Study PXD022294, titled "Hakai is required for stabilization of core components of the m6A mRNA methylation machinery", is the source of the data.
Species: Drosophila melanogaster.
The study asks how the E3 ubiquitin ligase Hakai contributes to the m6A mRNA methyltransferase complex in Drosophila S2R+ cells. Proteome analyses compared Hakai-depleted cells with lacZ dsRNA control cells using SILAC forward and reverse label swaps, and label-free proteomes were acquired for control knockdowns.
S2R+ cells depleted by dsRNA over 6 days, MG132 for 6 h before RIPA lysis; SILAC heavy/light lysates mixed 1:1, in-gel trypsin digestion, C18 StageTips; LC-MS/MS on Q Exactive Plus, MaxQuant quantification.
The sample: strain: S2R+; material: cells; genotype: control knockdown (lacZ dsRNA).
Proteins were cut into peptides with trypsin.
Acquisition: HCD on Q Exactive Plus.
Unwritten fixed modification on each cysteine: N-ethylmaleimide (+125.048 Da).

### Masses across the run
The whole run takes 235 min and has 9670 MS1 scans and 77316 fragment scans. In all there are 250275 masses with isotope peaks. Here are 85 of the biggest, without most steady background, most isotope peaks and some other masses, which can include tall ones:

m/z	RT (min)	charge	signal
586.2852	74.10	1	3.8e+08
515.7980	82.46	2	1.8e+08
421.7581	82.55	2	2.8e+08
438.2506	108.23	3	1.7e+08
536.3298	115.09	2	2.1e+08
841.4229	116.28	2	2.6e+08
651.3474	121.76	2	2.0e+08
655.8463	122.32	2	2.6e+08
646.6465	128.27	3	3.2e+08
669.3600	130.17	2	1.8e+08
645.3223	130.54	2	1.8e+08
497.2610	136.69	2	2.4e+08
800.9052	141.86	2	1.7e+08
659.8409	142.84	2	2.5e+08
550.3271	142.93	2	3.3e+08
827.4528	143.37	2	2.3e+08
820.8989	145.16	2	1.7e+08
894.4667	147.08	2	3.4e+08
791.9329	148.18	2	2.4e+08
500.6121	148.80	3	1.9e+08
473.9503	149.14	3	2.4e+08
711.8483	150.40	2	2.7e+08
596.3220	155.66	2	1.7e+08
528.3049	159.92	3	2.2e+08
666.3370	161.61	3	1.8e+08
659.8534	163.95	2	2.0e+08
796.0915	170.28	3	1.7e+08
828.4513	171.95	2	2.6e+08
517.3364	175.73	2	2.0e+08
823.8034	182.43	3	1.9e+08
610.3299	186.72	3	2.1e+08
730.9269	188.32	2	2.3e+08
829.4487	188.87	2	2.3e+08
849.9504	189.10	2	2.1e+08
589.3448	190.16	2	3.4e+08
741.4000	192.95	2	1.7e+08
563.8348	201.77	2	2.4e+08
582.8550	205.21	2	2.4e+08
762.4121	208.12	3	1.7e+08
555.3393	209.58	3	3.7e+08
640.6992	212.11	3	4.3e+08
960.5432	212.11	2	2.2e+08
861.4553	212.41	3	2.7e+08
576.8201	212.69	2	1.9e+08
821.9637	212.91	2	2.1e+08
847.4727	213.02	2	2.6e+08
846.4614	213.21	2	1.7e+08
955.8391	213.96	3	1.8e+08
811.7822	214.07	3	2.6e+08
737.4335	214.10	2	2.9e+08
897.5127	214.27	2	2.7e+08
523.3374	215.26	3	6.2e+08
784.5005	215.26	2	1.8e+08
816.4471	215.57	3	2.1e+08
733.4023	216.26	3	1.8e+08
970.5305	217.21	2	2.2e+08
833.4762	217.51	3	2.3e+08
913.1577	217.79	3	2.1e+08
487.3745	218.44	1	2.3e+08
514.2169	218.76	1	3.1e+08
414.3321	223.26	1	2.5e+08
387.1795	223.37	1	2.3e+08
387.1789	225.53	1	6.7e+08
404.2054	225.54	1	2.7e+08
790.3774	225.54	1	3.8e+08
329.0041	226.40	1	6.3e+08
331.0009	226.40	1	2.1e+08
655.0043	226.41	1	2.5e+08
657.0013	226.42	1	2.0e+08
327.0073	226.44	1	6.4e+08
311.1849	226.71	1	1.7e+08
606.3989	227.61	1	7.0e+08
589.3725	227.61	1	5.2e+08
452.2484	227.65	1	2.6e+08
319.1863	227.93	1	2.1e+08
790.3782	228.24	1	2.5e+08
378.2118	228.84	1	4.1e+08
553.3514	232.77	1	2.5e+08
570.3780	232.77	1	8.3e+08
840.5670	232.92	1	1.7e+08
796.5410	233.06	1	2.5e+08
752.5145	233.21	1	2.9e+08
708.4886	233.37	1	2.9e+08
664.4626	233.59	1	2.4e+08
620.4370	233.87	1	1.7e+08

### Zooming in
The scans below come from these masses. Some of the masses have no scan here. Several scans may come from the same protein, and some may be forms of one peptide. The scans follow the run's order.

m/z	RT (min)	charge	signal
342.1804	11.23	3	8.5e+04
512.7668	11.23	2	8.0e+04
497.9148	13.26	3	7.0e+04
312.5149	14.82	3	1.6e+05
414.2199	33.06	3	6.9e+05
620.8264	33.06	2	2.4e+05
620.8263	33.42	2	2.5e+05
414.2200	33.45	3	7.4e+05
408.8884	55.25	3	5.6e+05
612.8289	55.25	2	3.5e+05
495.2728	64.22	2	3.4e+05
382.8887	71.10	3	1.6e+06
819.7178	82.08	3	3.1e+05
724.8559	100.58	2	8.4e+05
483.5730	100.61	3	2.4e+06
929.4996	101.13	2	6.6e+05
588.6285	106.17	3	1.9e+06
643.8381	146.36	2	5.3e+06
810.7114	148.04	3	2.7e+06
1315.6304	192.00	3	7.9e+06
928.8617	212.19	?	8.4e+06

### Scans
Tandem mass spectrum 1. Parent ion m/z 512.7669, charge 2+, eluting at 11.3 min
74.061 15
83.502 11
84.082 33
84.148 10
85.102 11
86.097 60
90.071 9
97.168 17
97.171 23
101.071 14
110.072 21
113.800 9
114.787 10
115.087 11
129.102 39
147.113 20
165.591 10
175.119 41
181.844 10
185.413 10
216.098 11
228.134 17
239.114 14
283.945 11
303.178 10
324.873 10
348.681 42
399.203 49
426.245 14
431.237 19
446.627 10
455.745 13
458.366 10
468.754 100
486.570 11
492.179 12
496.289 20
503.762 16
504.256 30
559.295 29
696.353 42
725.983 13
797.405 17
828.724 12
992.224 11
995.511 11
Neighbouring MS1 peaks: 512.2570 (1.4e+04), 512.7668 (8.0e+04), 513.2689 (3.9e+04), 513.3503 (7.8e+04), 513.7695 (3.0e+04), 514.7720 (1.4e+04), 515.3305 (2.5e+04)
Peak labels:
ion	m/z
imm T	74.061
imm L/I	86.097
imm Q	101.071
imm H	110.072
y1	175.119
b3	228.134
TH internal	239.114
y2	303.178
y5^2+	348.681
y6^2+	399.203
y3	431.237
y7^2+	455.745
parent-H2O^2+	503.762
parent-NH3^2+	504.256
y4	559.295
y5	696.353
y6	797.405
Putative peptide: GGLTHQQQR, firm, 99%

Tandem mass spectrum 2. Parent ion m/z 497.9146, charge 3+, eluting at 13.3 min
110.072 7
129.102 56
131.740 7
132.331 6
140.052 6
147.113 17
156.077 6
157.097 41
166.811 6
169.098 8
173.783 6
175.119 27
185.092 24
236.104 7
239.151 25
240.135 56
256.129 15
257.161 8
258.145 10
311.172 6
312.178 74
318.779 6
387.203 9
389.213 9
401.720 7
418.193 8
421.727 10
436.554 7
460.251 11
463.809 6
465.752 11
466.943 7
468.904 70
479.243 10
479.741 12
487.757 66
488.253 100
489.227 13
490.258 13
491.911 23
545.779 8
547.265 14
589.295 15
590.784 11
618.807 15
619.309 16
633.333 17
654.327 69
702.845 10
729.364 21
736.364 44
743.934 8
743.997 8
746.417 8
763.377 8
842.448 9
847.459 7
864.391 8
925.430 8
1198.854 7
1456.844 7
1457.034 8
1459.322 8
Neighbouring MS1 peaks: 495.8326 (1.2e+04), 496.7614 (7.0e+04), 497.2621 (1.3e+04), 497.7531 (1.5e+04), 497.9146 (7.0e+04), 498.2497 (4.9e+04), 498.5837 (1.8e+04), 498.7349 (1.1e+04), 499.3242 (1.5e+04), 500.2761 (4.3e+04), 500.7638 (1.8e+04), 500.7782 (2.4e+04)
Peak labels:
ion	m/z
imm H	110.072
a2	157.097
y1	175.119
b2	185.092
b3	256.129
y2	312.178
SSKD internal	418.193
y7^2+	421.727
y11^3+	436.554
y12^3+	468.904
y8^2+	490.258
parent-H2O^3+	491.911
y9-NH3^2+	545.779
b11^2+	590.784
y10^2+	618.807
y10^2+ isotope	619.309
y11^2+	654.327
y6	729.364
b7	763.377
y7	842.448
Putative peptide: SPAEQHLSSKDHR, firm, 99%

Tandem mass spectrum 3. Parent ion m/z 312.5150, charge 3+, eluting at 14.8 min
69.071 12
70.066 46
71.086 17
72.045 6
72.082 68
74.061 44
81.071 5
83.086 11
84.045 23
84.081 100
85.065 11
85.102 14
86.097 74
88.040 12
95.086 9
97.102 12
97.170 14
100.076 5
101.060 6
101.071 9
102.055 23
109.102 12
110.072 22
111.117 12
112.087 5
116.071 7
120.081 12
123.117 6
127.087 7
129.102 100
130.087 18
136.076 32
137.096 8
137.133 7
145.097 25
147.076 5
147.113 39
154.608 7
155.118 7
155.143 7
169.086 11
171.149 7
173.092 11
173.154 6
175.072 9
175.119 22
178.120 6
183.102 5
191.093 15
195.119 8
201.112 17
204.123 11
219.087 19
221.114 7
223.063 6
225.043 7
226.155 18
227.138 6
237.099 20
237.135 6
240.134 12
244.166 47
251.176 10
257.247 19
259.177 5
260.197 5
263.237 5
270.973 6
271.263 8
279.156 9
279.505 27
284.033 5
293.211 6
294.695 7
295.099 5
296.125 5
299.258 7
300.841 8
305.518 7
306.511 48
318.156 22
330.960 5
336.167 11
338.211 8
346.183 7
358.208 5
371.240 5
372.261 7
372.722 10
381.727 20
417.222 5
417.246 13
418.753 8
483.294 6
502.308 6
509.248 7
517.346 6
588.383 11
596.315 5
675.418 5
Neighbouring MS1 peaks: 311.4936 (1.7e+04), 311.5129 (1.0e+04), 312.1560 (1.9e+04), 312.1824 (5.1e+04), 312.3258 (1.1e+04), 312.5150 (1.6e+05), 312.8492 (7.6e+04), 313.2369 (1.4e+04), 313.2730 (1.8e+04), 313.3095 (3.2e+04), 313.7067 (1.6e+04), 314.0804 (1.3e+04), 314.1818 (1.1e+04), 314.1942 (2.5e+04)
Peak labels:
ion	m/z
a1	74.061
imm K-NH3	84.081
imm L/I	86.097
imm R-NH3	112.087
a2	145.097
b2	173.092
y1	175.119
y4^2+	259.177
y5^2+	294.695
y6^2+	338.211
y7-H2O^2+	372.722
y7^2+	381.727
y8^2+	417.246
y4	517.346
y5	588.383
y6	675.418
Putative peptide: TASSATLKR via the M+1 peak, fair, 70%

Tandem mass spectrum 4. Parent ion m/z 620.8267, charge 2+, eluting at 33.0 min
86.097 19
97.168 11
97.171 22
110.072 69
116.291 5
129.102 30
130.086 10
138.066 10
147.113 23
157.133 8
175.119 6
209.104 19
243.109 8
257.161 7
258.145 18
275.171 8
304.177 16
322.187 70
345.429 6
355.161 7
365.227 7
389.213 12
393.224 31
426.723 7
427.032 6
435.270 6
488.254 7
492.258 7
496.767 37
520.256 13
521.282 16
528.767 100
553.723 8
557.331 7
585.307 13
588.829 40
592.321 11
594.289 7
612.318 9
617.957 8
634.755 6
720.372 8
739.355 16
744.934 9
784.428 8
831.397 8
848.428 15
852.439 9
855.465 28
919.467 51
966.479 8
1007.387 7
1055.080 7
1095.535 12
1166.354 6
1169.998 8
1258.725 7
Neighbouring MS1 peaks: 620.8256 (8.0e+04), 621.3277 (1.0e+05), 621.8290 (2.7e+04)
Peak labels:
ion	m/z
imm L/I	86.097
imm H	110.072
y1-H2O	129.102
y1-NH3	130.086
y1	147.113
a2	157.133
HA internal	209.104
NQ internal	243.109
y2-H2O	257.161
y2-NH3	258.145
y2	275.171
b3-H2O	304.177
b3	322.187
a4	365.227
y3	389.213
b4	393.224
b8^2+	426.723
y9-CH4SO^2+	496.767
y9-NH3^2+	520.256
b5	521.282
y9^2+	528.767
y10^2+	585.307
parent-CH4SO^2+	588.829
b6	592.321
parent-NH3^2+	612.318
y6	720.372
b7	739.355
y7-CH4SO	784.428
y7-NH3	831.397
y7	848.428
b8	852.439
y8-CH4SO	855.465
y8	919.467
b9	966.479
Putative peptide: ALHAQAM[Oxidation]INQK, firm, 99%

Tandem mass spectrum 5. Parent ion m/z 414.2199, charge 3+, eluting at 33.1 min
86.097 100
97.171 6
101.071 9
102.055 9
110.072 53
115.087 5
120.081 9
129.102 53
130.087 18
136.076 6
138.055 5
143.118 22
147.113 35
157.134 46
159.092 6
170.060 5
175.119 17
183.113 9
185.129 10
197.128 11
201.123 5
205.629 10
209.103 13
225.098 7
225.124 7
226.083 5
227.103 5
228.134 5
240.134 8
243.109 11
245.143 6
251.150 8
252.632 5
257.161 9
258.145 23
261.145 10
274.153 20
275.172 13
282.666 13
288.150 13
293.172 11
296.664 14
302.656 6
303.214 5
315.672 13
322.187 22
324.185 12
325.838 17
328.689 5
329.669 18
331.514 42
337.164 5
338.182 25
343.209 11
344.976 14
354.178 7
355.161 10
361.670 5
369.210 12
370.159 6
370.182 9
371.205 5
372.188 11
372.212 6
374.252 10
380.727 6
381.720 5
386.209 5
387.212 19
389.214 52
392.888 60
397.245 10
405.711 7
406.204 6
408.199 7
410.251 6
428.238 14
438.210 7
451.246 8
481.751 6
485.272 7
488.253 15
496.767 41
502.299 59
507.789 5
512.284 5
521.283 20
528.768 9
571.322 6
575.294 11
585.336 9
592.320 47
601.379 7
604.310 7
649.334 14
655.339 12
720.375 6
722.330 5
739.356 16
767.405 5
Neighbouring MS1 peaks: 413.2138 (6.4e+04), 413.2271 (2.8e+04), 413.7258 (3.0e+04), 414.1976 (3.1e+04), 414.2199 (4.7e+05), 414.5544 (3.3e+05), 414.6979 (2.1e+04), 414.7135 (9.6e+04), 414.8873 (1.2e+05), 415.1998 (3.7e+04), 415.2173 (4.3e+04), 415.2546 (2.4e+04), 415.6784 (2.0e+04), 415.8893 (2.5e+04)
The same neutral mass as scan 4, at another charge and at about the same time. Recurring here: that scan's b5, b6, b7, y1, y2, y3, y6 and y9^2+.
Peak labels:
ion	m/z
imm L/I	86.097
imm Q	101.071
imm H	110.072
y1-H2O	129.102
y1-NH3	130.087
y1	147.113
a2	157.134
b2	185.129
HA internal	209.103
IN internal	228.134
NQ internal	243.109
LH internal	251.150
b5-NH3^2+	252.632
y2-H2O	257.161
y2-NH3	258.145
b5^2+	261.145
y2	275.172
b6-NH3^2+	288.150
b6^2+	296.664
b3	322.187
HAQ internal	337.164
b7-NH3^2+	361.670
b7^2+	370.182
y3-H2O	371.205
y3-NH3	372.188
y3	389.214
parent-CH4SO^3+	392.888
HAQA internal	408.199
y4-NH3	485.272
y9-CH4SO^2+	496.767
y4	502.299
b5	521.283
y9^2+	528.768
b6-NH3	575.294
y5-CH4SO	585.336
b6	592.320
y5	649.334
y6	720.375
b7-NH3	722.330
b7	739.356
Putative peptide: ALHAQAM[Oxidation]INQK, firm, 99%

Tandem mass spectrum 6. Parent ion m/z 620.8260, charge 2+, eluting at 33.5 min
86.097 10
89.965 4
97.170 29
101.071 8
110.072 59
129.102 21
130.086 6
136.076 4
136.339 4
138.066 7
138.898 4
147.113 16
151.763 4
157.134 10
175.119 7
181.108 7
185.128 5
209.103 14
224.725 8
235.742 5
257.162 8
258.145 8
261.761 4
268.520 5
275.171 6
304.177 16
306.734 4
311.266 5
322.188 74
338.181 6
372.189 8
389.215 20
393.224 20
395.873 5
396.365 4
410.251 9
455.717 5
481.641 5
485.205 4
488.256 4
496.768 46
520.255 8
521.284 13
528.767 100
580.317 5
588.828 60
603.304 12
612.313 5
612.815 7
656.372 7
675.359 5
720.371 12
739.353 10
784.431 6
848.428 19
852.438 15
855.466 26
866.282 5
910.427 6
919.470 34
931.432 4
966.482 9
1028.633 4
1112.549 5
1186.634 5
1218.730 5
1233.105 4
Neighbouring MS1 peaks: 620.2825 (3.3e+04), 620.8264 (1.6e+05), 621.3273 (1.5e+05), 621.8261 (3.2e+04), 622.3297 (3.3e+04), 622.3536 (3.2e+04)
Same neutral mass as scan 5, at another charge and at about the same time. The peaks in common include that scan's b3, b5, b7, y1, y2, y3, y6 and y9^2+.
Peak labels:
ion	m/z
imm L/I	86.097
imm Q	101.071
imm H	110.072
y1-H2O	129.102
y1-NH3	130.086
y1	147.113
a2	157.134
HA-CO internal	181.108
b2	185.128
HA internal	209.103
y2-H2O	257.162
y2-NH3	258.145
y2	275.171
b3-H2O	304.177
b3	322.188
y3-NH3	372.189
y3	389.215
b4	393.224
y9-CH4SO^2+	496.768
y9-NH3^2+	520.255
b5	521.284
y9^2+	528.767
parent-CH4SO^2+	588.828
parent-NH3^2+	612.313
parent-NH3^2+ isotope	612.815
y6-CH4SO	656.372
b7-CH4SO	675.359
y6	720.371
b7	739.353
y7-CH4SO	784.431
y7	848.428
b8	852.438
y8-CH4SO	855.466
y8	919.470
b9	966.482
Putative peptide: ALHAQAM[Oxidation]INQK, firm, 99%

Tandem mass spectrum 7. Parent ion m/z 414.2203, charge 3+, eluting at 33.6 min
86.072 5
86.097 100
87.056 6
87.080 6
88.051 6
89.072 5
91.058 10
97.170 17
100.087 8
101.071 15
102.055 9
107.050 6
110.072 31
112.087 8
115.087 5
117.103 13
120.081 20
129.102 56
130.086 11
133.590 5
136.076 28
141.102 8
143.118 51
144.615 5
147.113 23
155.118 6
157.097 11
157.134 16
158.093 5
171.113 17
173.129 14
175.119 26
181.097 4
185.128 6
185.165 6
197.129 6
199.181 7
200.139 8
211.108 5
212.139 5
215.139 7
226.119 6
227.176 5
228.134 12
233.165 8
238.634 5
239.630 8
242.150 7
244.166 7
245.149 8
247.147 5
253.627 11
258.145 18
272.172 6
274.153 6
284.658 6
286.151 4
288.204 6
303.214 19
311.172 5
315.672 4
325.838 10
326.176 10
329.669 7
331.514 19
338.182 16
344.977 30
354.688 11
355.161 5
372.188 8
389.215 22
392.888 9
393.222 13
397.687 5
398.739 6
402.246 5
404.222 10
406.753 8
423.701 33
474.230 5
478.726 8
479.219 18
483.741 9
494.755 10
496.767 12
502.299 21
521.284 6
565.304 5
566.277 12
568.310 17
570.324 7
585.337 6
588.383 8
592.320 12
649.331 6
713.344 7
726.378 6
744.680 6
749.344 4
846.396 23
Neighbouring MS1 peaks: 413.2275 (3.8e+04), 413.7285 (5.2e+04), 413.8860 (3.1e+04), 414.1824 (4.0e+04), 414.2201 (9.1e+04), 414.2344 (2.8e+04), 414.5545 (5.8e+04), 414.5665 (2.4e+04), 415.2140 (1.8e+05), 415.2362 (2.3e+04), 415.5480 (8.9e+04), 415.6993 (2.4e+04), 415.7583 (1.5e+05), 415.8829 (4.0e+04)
The same neutral mass as scan 4, in a different charge state. Shared peaks include that scan's b4, b5, b6, y1 and y3.
Peak labels:
ion	m/z
imm L/I	86.097
imm N	87.056
imm Q	101.071
imm H	110.072
y1-H2O	129.102
y1-NH3	130.086
y1	147.113
a2	157.134
b2	185.128
y2-NH3	258.145
y3-NH3	372.188
y3	389.215
parent-CH4SO^3+	392.888
b4	393.222
b9^2+	483.741
y4	502.299
b5	521.284
y5-CH4SO	585.337
b6	592.320
y5	649.331
Putative peptide: ALHAQAM[Oxidation]INQK, firm, 99%

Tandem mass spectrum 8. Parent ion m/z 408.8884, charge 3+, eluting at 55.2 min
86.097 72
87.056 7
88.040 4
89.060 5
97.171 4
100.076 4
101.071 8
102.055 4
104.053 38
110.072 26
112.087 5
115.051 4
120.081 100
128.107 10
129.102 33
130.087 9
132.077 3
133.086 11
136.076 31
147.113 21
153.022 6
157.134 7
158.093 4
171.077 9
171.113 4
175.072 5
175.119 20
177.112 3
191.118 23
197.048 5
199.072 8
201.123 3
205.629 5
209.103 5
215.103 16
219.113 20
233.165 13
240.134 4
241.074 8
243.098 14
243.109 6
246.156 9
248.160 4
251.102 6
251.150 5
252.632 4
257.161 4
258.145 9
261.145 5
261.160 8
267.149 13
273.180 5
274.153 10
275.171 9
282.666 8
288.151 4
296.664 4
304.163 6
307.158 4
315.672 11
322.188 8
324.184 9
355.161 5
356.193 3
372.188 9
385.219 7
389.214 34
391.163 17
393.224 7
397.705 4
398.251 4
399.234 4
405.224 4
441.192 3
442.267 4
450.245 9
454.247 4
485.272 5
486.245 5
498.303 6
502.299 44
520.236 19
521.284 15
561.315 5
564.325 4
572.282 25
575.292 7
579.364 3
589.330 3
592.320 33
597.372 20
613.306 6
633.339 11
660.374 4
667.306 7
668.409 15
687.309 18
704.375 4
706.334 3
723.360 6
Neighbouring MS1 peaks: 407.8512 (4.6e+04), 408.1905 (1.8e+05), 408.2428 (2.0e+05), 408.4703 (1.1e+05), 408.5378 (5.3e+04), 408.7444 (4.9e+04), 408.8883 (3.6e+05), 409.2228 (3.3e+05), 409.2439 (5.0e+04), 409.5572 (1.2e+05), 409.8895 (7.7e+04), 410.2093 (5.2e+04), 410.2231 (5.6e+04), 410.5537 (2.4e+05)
Against scan 6, this peptide measures about 15.99 Da lighter. The peaks in common include scan 6's b3, b4, b5, y1, y2 and y3. Moved by the same mass: that scan's b7 to 723.360, y6 to 704.375.
Peak labels:
ion	m/z
imm L/I	86.097
imm N	87.056
imm Q	101.071
imm M	104.053
imm H	110.072
y1-H2O	129.102
y1-NH3	130.087
y1	147.113
a2	157.134
b5-NH3^2+	252.632
y2-H2O	257.161
y2-NH3	258.145
b5^2+	261.145
y2	275.171
b6-NH3^2+	288.151
b6^2+	296.664
b3	322.188
INQ internal	356.193
y3-NH3	372.188
y3	389.214
b4	393.224
LHAQ internal	450.245
y4-NH3	485.272
y4	502.299
b5	521.284
a6	564.325
b6-NH3	575.292
b6	592.320
y5	633.339
y6	704.375
b7-NH3	706.334
b7	723.360
Putative peptide: ALHAQAMINQK, firm, 99%

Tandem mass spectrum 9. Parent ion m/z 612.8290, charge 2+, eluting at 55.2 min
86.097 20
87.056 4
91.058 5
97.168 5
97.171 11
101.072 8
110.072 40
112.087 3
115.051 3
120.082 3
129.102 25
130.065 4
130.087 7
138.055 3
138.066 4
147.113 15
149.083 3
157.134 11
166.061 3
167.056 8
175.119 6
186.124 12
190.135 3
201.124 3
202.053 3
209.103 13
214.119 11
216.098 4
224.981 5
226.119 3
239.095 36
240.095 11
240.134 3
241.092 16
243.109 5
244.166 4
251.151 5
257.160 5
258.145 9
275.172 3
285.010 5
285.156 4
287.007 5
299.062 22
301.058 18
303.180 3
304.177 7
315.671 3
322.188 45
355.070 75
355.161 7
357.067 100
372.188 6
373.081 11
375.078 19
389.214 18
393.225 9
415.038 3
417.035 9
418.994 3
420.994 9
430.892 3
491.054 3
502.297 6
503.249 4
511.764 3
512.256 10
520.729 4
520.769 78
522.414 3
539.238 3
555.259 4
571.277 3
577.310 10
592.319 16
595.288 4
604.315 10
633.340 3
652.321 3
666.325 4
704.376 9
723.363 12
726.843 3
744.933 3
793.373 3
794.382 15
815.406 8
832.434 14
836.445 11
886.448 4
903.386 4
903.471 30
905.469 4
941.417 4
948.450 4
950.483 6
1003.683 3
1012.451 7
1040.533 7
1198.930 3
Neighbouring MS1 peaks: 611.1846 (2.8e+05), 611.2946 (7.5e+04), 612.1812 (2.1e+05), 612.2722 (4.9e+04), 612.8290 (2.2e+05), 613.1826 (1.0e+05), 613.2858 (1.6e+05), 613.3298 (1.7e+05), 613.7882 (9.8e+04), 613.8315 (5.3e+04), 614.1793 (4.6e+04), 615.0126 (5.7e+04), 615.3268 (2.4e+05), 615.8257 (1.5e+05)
The same neutral mass as scan 8, at another charge and at about the same time. The peaks in common include that scan's b6, b7, y1, y2, y3, y4, y5 and y6.
Peak labels:
ion	m/z
imm L/I	86.097
imm N	87.056
imm Q	101.072
imm H	110.072
y1-H2O	129.102
y1-NH3	130.087
y1	147.113
a2	157.134
HA internal	209.103
NQ internal	243.109
LH internal	251.151
y2-H2O	257.160
y2-NH3	258.145
y2	275.172
b3-H2O	304.177
b3	322.188
y3-NH3	372.188
y3	389.214
b4	393.225
y4	502.297
y9-NH3^2+	512.256
y9^2+	520.769
y10^2+	577.310
b6	592.319
parent-NH3^2+	604.315
y5	633.340
y6	704.376
b7	723.363
y7-NH3	815.406
y7	832.434
b8	836.445
y8-NH3	886.448
y8	903.471
b9	950.483
y9	1040.533
Putative peptide: ALHAQAMINQK, firm, 99%

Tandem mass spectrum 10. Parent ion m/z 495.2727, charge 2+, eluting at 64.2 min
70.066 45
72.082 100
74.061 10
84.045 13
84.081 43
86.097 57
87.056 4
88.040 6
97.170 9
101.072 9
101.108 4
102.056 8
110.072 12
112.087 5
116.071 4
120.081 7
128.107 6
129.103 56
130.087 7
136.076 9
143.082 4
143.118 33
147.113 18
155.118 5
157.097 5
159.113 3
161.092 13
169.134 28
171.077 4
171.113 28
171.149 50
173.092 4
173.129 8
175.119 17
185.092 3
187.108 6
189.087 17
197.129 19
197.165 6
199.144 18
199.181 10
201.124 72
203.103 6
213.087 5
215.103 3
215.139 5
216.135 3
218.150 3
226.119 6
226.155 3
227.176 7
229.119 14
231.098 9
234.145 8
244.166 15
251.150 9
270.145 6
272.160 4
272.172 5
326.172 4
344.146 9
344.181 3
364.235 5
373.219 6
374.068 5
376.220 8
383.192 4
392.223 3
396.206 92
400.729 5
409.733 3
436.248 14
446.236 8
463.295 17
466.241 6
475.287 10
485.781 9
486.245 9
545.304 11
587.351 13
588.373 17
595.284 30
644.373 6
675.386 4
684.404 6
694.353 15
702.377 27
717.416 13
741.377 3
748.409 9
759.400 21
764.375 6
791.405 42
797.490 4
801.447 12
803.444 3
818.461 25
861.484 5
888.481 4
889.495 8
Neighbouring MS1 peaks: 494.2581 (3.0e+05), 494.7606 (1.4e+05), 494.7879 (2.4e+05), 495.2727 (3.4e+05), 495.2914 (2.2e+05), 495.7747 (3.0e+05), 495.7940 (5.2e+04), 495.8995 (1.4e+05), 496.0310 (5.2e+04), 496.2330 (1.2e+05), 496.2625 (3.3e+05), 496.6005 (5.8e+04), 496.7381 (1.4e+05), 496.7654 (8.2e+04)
Peak labels:
ion	m/z
imm P	70.066
imm V	72.082
imm E-H2O	84.045
imm Q	101.072
imm E	102.056
imm R-NH3	112.087
imm Y	136.076
a2	171.149
y1	175.119
b2	199.144
PVE internal	326.172
y6^2+	396.206
y3	466.241
y4	595.284
y5	694.353
y6	791.405
Putative peptide: VVPVEYQR, good, 95%
Probably co-isolated: DIDVVNGAGK, 2+, precursor 494.26. Ions: y1 147.113, b2 229.119, b3 344.146, y5 446.236, y6 545.304, y7 644.373, y8 759.400

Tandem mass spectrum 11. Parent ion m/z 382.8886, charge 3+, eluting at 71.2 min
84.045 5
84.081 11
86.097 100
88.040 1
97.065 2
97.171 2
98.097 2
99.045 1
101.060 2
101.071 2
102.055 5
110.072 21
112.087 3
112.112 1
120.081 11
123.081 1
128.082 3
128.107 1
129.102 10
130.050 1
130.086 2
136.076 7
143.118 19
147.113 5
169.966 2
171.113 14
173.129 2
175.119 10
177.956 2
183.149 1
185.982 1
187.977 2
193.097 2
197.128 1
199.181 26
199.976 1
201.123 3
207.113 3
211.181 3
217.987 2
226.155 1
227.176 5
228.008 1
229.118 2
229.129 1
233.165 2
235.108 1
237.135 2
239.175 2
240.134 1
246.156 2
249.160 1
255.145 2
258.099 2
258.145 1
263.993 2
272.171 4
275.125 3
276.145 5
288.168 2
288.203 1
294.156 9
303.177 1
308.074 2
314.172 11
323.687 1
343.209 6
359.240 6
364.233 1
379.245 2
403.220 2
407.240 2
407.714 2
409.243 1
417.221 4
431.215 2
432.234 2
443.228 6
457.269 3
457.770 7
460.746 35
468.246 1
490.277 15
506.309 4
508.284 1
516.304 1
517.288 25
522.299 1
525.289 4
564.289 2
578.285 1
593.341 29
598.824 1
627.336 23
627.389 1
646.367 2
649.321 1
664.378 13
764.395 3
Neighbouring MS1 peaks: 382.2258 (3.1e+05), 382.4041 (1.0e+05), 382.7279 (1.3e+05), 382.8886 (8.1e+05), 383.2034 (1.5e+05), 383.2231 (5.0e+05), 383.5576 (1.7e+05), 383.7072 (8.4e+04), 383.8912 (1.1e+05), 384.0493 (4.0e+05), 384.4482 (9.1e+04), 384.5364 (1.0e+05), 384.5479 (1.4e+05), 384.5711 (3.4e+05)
Peak labels:
ion	m/z
imm L/I	86.097
imm H	110.072
imm R-NH3	112.087
imm F	120.081
LG-CO internal	143.118
LG internal	171.113
y1	175.119
a2	199.181
b2	227.176
VH internal	237.135
y2-NH3	255.145
y2	272.171
HH internal	275.125
GVH internal	294.156
y5^2+	314.172
y3	343.209
LGVH internal	407.240
GVHH internal	431.215
y7^2+	432.234
y8^2+	460.746
y4	490.277
y9^2+	517.288
y5	627.336
y6	764.395
Putative peptide: LLGVHHFAPR, firm, 99%

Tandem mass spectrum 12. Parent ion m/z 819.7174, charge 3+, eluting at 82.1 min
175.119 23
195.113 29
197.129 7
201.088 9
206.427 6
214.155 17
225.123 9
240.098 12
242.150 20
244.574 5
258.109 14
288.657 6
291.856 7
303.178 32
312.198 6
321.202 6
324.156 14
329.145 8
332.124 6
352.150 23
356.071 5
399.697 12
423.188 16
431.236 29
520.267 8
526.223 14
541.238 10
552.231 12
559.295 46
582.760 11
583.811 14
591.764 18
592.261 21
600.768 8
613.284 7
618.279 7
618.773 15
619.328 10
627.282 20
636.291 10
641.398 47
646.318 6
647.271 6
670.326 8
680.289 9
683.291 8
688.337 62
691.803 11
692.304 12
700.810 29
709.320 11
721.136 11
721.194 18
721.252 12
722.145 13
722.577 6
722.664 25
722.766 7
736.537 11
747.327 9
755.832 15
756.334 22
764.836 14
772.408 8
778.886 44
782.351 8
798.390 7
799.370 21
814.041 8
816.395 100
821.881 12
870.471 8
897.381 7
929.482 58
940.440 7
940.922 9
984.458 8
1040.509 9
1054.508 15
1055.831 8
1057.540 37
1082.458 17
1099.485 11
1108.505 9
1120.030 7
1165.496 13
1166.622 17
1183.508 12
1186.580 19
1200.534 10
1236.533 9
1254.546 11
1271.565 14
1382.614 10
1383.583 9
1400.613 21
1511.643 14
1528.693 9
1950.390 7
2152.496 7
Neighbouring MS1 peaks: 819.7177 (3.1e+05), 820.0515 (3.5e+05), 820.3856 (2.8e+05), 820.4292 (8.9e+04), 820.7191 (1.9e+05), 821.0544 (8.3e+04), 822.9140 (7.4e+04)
Peak labels:
ion	m/z
y1	175.119
AE internal	201.088
a2	214.155
b2-NH3	225.123
EQ-H2O internal	240.098
b2	242.150
EQ internal	258.109
y2	303.178
AEQ internal	329.145
y6-H2O^2+	399.697
y3	431.236
y8-H2O^2+	520.267
b10-H2O^2+	541.238
y4	559.295
b11-H2O^2+	591.764
b11-NH3^2+	592.261
b11^2+	600.768
b12-H2O^2+	627.282
b12^2+	636.291
y5-H2O	670.326
y5	688.337
b13-H2O^2+	691.803
b13-H2O^2+ isotope	692.304
b13^2+	700.810
b14-H2O^2+	755.832
b14-H2O^2+ isotope	756.334
b14^2+	764.836
y6-H2O	798.390
y6-NH3	799.370
parent-NH3^3+	814.041
y6	816.395
y7	929.482
b17-H2O^2+	940.922
b9	984.458
y8-NH3	1040.509
y8	1057.540
b10-NH3	1082.458
b10	1099.485
y19^2+	1108.505
b11-NH3	1183.508
y9	1186.580
b11	1200.534
b12-NH3	1254.546
b12	1271.565
b13-NH3	1383.583
b13	1400.613
b14-NH3	1511.643
Putative peptide: QLAAEHGNYDTAEQLQEQQQR, firm, 99%

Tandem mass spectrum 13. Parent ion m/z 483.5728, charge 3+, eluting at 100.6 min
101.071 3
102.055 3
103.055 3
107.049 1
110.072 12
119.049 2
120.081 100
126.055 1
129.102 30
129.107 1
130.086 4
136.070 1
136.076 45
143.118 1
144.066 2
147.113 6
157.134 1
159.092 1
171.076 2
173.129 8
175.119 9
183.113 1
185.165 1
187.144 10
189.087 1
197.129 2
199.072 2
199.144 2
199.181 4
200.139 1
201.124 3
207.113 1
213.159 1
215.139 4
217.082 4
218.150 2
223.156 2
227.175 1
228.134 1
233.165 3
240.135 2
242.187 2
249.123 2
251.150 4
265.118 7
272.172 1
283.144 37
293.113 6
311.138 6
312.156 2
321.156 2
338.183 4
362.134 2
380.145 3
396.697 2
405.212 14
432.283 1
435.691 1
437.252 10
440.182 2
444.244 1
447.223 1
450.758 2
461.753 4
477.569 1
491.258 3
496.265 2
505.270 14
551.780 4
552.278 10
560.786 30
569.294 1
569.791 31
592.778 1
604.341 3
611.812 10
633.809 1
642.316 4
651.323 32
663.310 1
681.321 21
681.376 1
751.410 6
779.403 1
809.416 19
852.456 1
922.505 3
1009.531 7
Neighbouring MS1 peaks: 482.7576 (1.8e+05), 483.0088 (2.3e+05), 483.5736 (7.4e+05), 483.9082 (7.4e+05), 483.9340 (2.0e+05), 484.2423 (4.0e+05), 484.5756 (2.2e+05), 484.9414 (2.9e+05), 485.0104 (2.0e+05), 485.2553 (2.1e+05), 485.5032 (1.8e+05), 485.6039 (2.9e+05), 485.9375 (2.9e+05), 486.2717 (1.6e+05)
Peak labels:
ion	m/z
imm E	102.055
imm F	120.081
imm Y	136.076
SI-CO internal	173.129
y1	175.119
SI-H2O internal	183.113
ES-CO internal	189.087
ES-H2O internal	199.072
SI internal	201.124
ES internal	217.082
IK internal	242.187
YE-CO internal	265.118
a2	283.144
YE internal	293.113
b2	311.138
y2-NH3	321.156
y2	338.183
YES-H2O internal	362.134
YES internal	380.145
y6-NH3^2+	396.697
y6^2+	405.212
y3	437.252
b3	440.182
y7^2+	461.753
parent-H2O^3+	477.569
y8-H2O^2+	496.265
y8^2+	505.270
y4	552.278
y9-H2O^2+	560.786
y9^2+	569.791
y10-H2O^2+	642.316
y10^2+	651.323
y5-H2O	663.310
y5	681.321
y6	809.416
y7	922.505
y8	1009.531
Putative peptide: FYESIKEDVYR, firm, 99%

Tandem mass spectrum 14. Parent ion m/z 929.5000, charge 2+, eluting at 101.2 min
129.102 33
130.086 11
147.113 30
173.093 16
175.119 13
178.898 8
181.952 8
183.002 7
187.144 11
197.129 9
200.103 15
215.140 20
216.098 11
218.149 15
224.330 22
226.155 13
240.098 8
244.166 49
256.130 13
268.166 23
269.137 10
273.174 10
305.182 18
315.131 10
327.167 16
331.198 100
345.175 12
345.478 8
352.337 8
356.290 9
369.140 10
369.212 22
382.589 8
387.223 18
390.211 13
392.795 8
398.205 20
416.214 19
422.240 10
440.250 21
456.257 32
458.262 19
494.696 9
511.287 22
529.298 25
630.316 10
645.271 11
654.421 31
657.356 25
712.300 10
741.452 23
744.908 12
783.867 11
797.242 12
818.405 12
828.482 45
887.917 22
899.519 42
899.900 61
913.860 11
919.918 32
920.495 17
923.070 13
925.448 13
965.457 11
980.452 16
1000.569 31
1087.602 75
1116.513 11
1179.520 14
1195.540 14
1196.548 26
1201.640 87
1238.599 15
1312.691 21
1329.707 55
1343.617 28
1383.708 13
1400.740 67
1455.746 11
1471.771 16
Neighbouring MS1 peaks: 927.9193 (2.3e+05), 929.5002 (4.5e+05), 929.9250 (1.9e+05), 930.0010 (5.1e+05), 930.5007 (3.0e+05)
Peak labels:
ion	m/z
y1-H2O	129.102
y1-NH3	130.086
y1	147.113
TA internal	173.093
a2	187.144
b2-H2O	197.129
AQ internal	200.103
b2	215.140
y2-H2O	226.155
y2	244.166
b3-H2O	268.166
y3	331.198
TATA internal	345.175
b4-H2O	369.212
b4	387.223
b5-H2O	440.250
b5	458.262
b6-H2O	511.287
b6	529.298
y6	654.421
b7	657.356
y7	741.452
y8	828.482
y9	899.519
parent-H2O^2+	920.495
y10	1000.569
y11	1087.602
y12	1201.640
y13	1329.707
y14-NH3	1383.708
y14	1400.740
y15	1471.771
Putative peptide: LTATAAQNSTASSPLISPK, firm, 99%

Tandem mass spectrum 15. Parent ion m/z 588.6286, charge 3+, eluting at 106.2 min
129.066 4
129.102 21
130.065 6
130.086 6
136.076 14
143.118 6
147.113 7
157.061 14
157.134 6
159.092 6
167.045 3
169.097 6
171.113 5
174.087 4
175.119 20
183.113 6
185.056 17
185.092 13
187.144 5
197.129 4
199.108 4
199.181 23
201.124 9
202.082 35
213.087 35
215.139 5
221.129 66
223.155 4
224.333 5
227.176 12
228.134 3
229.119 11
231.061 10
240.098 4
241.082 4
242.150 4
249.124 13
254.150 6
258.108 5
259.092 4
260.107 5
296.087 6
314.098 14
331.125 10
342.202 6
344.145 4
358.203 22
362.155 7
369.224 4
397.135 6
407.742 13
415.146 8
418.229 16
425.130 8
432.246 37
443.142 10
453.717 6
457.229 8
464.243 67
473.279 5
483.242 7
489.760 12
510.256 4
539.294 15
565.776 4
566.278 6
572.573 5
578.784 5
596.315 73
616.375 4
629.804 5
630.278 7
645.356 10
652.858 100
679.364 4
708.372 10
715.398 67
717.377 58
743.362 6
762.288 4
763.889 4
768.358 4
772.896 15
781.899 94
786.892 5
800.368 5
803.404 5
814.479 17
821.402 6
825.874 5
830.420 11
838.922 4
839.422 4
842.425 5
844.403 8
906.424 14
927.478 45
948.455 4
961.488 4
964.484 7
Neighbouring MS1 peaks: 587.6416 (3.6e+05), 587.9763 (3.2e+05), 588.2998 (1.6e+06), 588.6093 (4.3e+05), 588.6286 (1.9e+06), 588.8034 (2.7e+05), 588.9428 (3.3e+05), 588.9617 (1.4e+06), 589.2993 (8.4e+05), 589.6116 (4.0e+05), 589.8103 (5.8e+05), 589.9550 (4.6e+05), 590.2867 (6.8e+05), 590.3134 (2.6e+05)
Peak labels:
ion	m/z
imm Y	136.076
a2	174.087
y1	175.119
b2-NH3	185.056
DL-CO internal	201.124
b2	202.082
LN internal	228.134
DL internal	229.119
EE-H2O internal	241.082
LQ internal	242.150
EE internal	259.092
b3-NH3	314.098
b3	331.125
y6^2+	432.246
b4-NH3	443.142
y7^2+	489.760
y8^2+	539.294
y9^2+	596.315
y10^2+	652.858
y11-H2O^2+	708.372
y11^2+	717.377
b7-H2O	768.358
y12-H2O^2+	772.896
y12^2+	781.899
y13^2+	838.922
y13^2+ isotope	839.422
y7-NH3	961.488
Putative peptide: SNEELNVDLQQYRR, firm, 99%

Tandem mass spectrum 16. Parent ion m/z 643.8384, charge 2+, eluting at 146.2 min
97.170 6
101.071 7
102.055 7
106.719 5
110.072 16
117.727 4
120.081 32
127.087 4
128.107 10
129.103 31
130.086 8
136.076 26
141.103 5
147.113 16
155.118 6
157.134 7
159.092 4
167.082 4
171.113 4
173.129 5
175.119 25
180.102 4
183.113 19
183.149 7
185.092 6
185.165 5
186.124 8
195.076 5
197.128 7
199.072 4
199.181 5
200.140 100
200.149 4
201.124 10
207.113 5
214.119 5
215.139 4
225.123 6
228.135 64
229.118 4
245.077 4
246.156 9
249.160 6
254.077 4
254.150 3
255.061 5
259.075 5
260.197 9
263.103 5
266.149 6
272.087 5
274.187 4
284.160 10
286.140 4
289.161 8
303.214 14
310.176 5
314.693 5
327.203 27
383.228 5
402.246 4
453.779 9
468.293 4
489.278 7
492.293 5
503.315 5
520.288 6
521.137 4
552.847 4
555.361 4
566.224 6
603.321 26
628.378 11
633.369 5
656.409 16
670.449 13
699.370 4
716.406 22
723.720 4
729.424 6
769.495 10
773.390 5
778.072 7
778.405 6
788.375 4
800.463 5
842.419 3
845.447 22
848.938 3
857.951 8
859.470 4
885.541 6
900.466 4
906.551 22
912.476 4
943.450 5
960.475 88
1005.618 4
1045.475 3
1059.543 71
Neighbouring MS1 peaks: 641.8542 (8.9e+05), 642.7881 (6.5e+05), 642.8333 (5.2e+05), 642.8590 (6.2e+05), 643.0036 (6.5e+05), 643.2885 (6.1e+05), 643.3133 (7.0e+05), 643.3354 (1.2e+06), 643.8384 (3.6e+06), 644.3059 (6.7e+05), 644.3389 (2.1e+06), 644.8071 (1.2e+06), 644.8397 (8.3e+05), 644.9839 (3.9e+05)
Peak labels:
ion	m/z
imm E	102.055
SI-CO internal	173.129
y1	175.119
SI-H2O internal	183.113
a2	200.140
SI internal	201.124
b2	228.135
DE internal	245.077
y2	289.161
b3-NH3	310.176
b3	327.203
y3	402.246
y4	489.278
y5	603.321
y6	716.406
y7	845.447
y8-NH3	943.450
y8	960.475
y9	1059.543
Putative peptide: NLVDELNSINR, firm, 99%

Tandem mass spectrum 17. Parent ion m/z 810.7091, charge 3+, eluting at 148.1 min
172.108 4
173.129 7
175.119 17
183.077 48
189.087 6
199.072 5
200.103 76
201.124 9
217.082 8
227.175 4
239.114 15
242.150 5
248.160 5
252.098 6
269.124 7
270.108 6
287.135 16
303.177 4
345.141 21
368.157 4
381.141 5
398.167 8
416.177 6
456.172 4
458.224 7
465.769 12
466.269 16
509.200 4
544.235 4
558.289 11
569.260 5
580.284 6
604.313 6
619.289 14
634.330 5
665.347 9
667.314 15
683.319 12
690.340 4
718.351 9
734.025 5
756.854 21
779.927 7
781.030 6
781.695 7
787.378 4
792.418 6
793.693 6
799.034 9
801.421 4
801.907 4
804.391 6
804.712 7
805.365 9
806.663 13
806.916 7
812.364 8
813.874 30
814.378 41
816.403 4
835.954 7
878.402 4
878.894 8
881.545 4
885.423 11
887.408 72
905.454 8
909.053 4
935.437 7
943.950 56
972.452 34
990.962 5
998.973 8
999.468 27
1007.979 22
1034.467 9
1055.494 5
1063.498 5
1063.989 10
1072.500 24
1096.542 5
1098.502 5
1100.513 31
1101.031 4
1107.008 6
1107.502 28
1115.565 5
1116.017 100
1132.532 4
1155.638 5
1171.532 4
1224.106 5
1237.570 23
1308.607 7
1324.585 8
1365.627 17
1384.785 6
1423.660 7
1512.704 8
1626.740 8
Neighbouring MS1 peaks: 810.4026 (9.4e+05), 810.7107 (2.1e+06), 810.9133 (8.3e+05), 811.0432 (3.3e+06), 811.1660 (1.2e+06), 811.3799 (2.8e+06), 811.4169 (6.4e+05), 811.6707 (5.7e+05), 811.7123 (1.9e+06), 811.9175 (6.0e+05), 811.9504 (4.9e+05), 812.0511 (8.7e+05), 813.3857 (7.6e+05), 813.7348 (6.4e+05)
Peak labels:
ion	m/z
a2	172.108
y1	175.119
b2-NH3	183.077
SE-CO internal	189.087
SE-H2O internal	199.072
b2	200.103
SE internal	217.082
QL internal	242.150
b3-H2O	269.124
b3-NH3	270.108
b3	287.135
y2	303.177
QSE internal	345.141
b4-H2O	398.167
b4	416.177
SEQL internal	458.224
b5	544.235
y4	580.284
y10^2+	619.289
y5	667.314
y12^2+	683.319
y13^2+	756.854
b7	804.391
parent-H2O^3+	804.712
y14-NH3^2+	805.365
y14^2+	813.874
y6	814.378
y15-H2O^2+	878.402
y15-NH3^2+	878.894
y7	885.423
y15^2+	887.408
y16-NH3^2+	935.437
y16^2+	943.950
y8	972.452
y17-H2O^2+	998.973
y17-NH3^2+	999.468
y17^2+	1007.979
y18-H2O^2+	1063.498
y18-NH3^2+	1063.989
y18^2+	1072.500
y9	1100.513
y19-H2O^2+	1107.008
y19-NH3^2+	1107.502
y19^2+	1116.017
y20-NH3^2+	1171.532
y10	1237.570
y11	1308.607
y12	1365.627
y13	1512.704
y14	1626.740
Putative peptide: AQSEQLFNFGAHQSAFSNYQR, firm, 99%

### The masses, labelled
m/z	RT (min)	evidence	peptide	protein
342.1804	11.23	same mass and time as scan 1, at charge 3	GGLTHQQQR	cmb
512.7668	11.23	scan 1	GGLTHQQQR	cmb
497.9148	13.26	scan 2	SPAEQHLSSKDHR	cmb
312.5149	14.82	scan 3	TASSATLKR via the M+1 peak (uncertain)	cmb, if the peptide is right
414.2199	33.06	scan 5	ALHAQAM[Oxidation]INQK	cmb
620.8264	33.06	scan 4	ALHAQAM[Oxidation]INQK	cmb
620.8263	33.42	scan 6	ALHAQAM[Oxidation]INQK	cmb
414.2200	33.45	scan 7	ALHAQAM[Oxidation]INQK	cmb
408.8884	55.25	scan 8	ALHAQAMINQK	cmb
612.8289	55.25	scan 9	ALHAQAMINQK	cmb
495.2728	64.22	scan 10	VVPVEYQR	cmb
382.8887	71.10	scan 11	LLGVHHFAPR	cmb
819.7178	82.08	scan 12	QLAAEHGNYDTAEQLQEQQQR	cmb
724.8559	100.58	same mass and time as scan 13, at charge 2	FYESIKEDVYR	cmb
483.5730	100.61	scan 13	FYESIKEDVYR	cmb
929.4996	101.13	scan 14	LTATAAQNSTASSPLISPK	cmb
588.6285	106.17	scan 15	SNEELNVDLQQYRR	cmb
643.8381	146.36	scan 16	NLVDELNSINR	cmb
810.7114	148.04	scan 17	AQSEQLFNFGAHQSAFSNYQR	cmb
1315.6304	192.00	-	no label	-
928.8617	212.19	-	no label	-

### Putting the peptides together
- Scans 1, 2, 4, 5, 6, 7, 8, 9, 10, 11, 12, 13, 14, 15, 16 and 17: 11 peptides of Combover, isoform A (cmb, Q9VU76). These scans cover residues 105-117, 131-151, 233-242, 457-467, 501-508, 524-534, 950-970, 1098-1111, 1131-1139, 1335-1345 and 1515-1533 of its 1657 residues. Scan 3 may belong here too.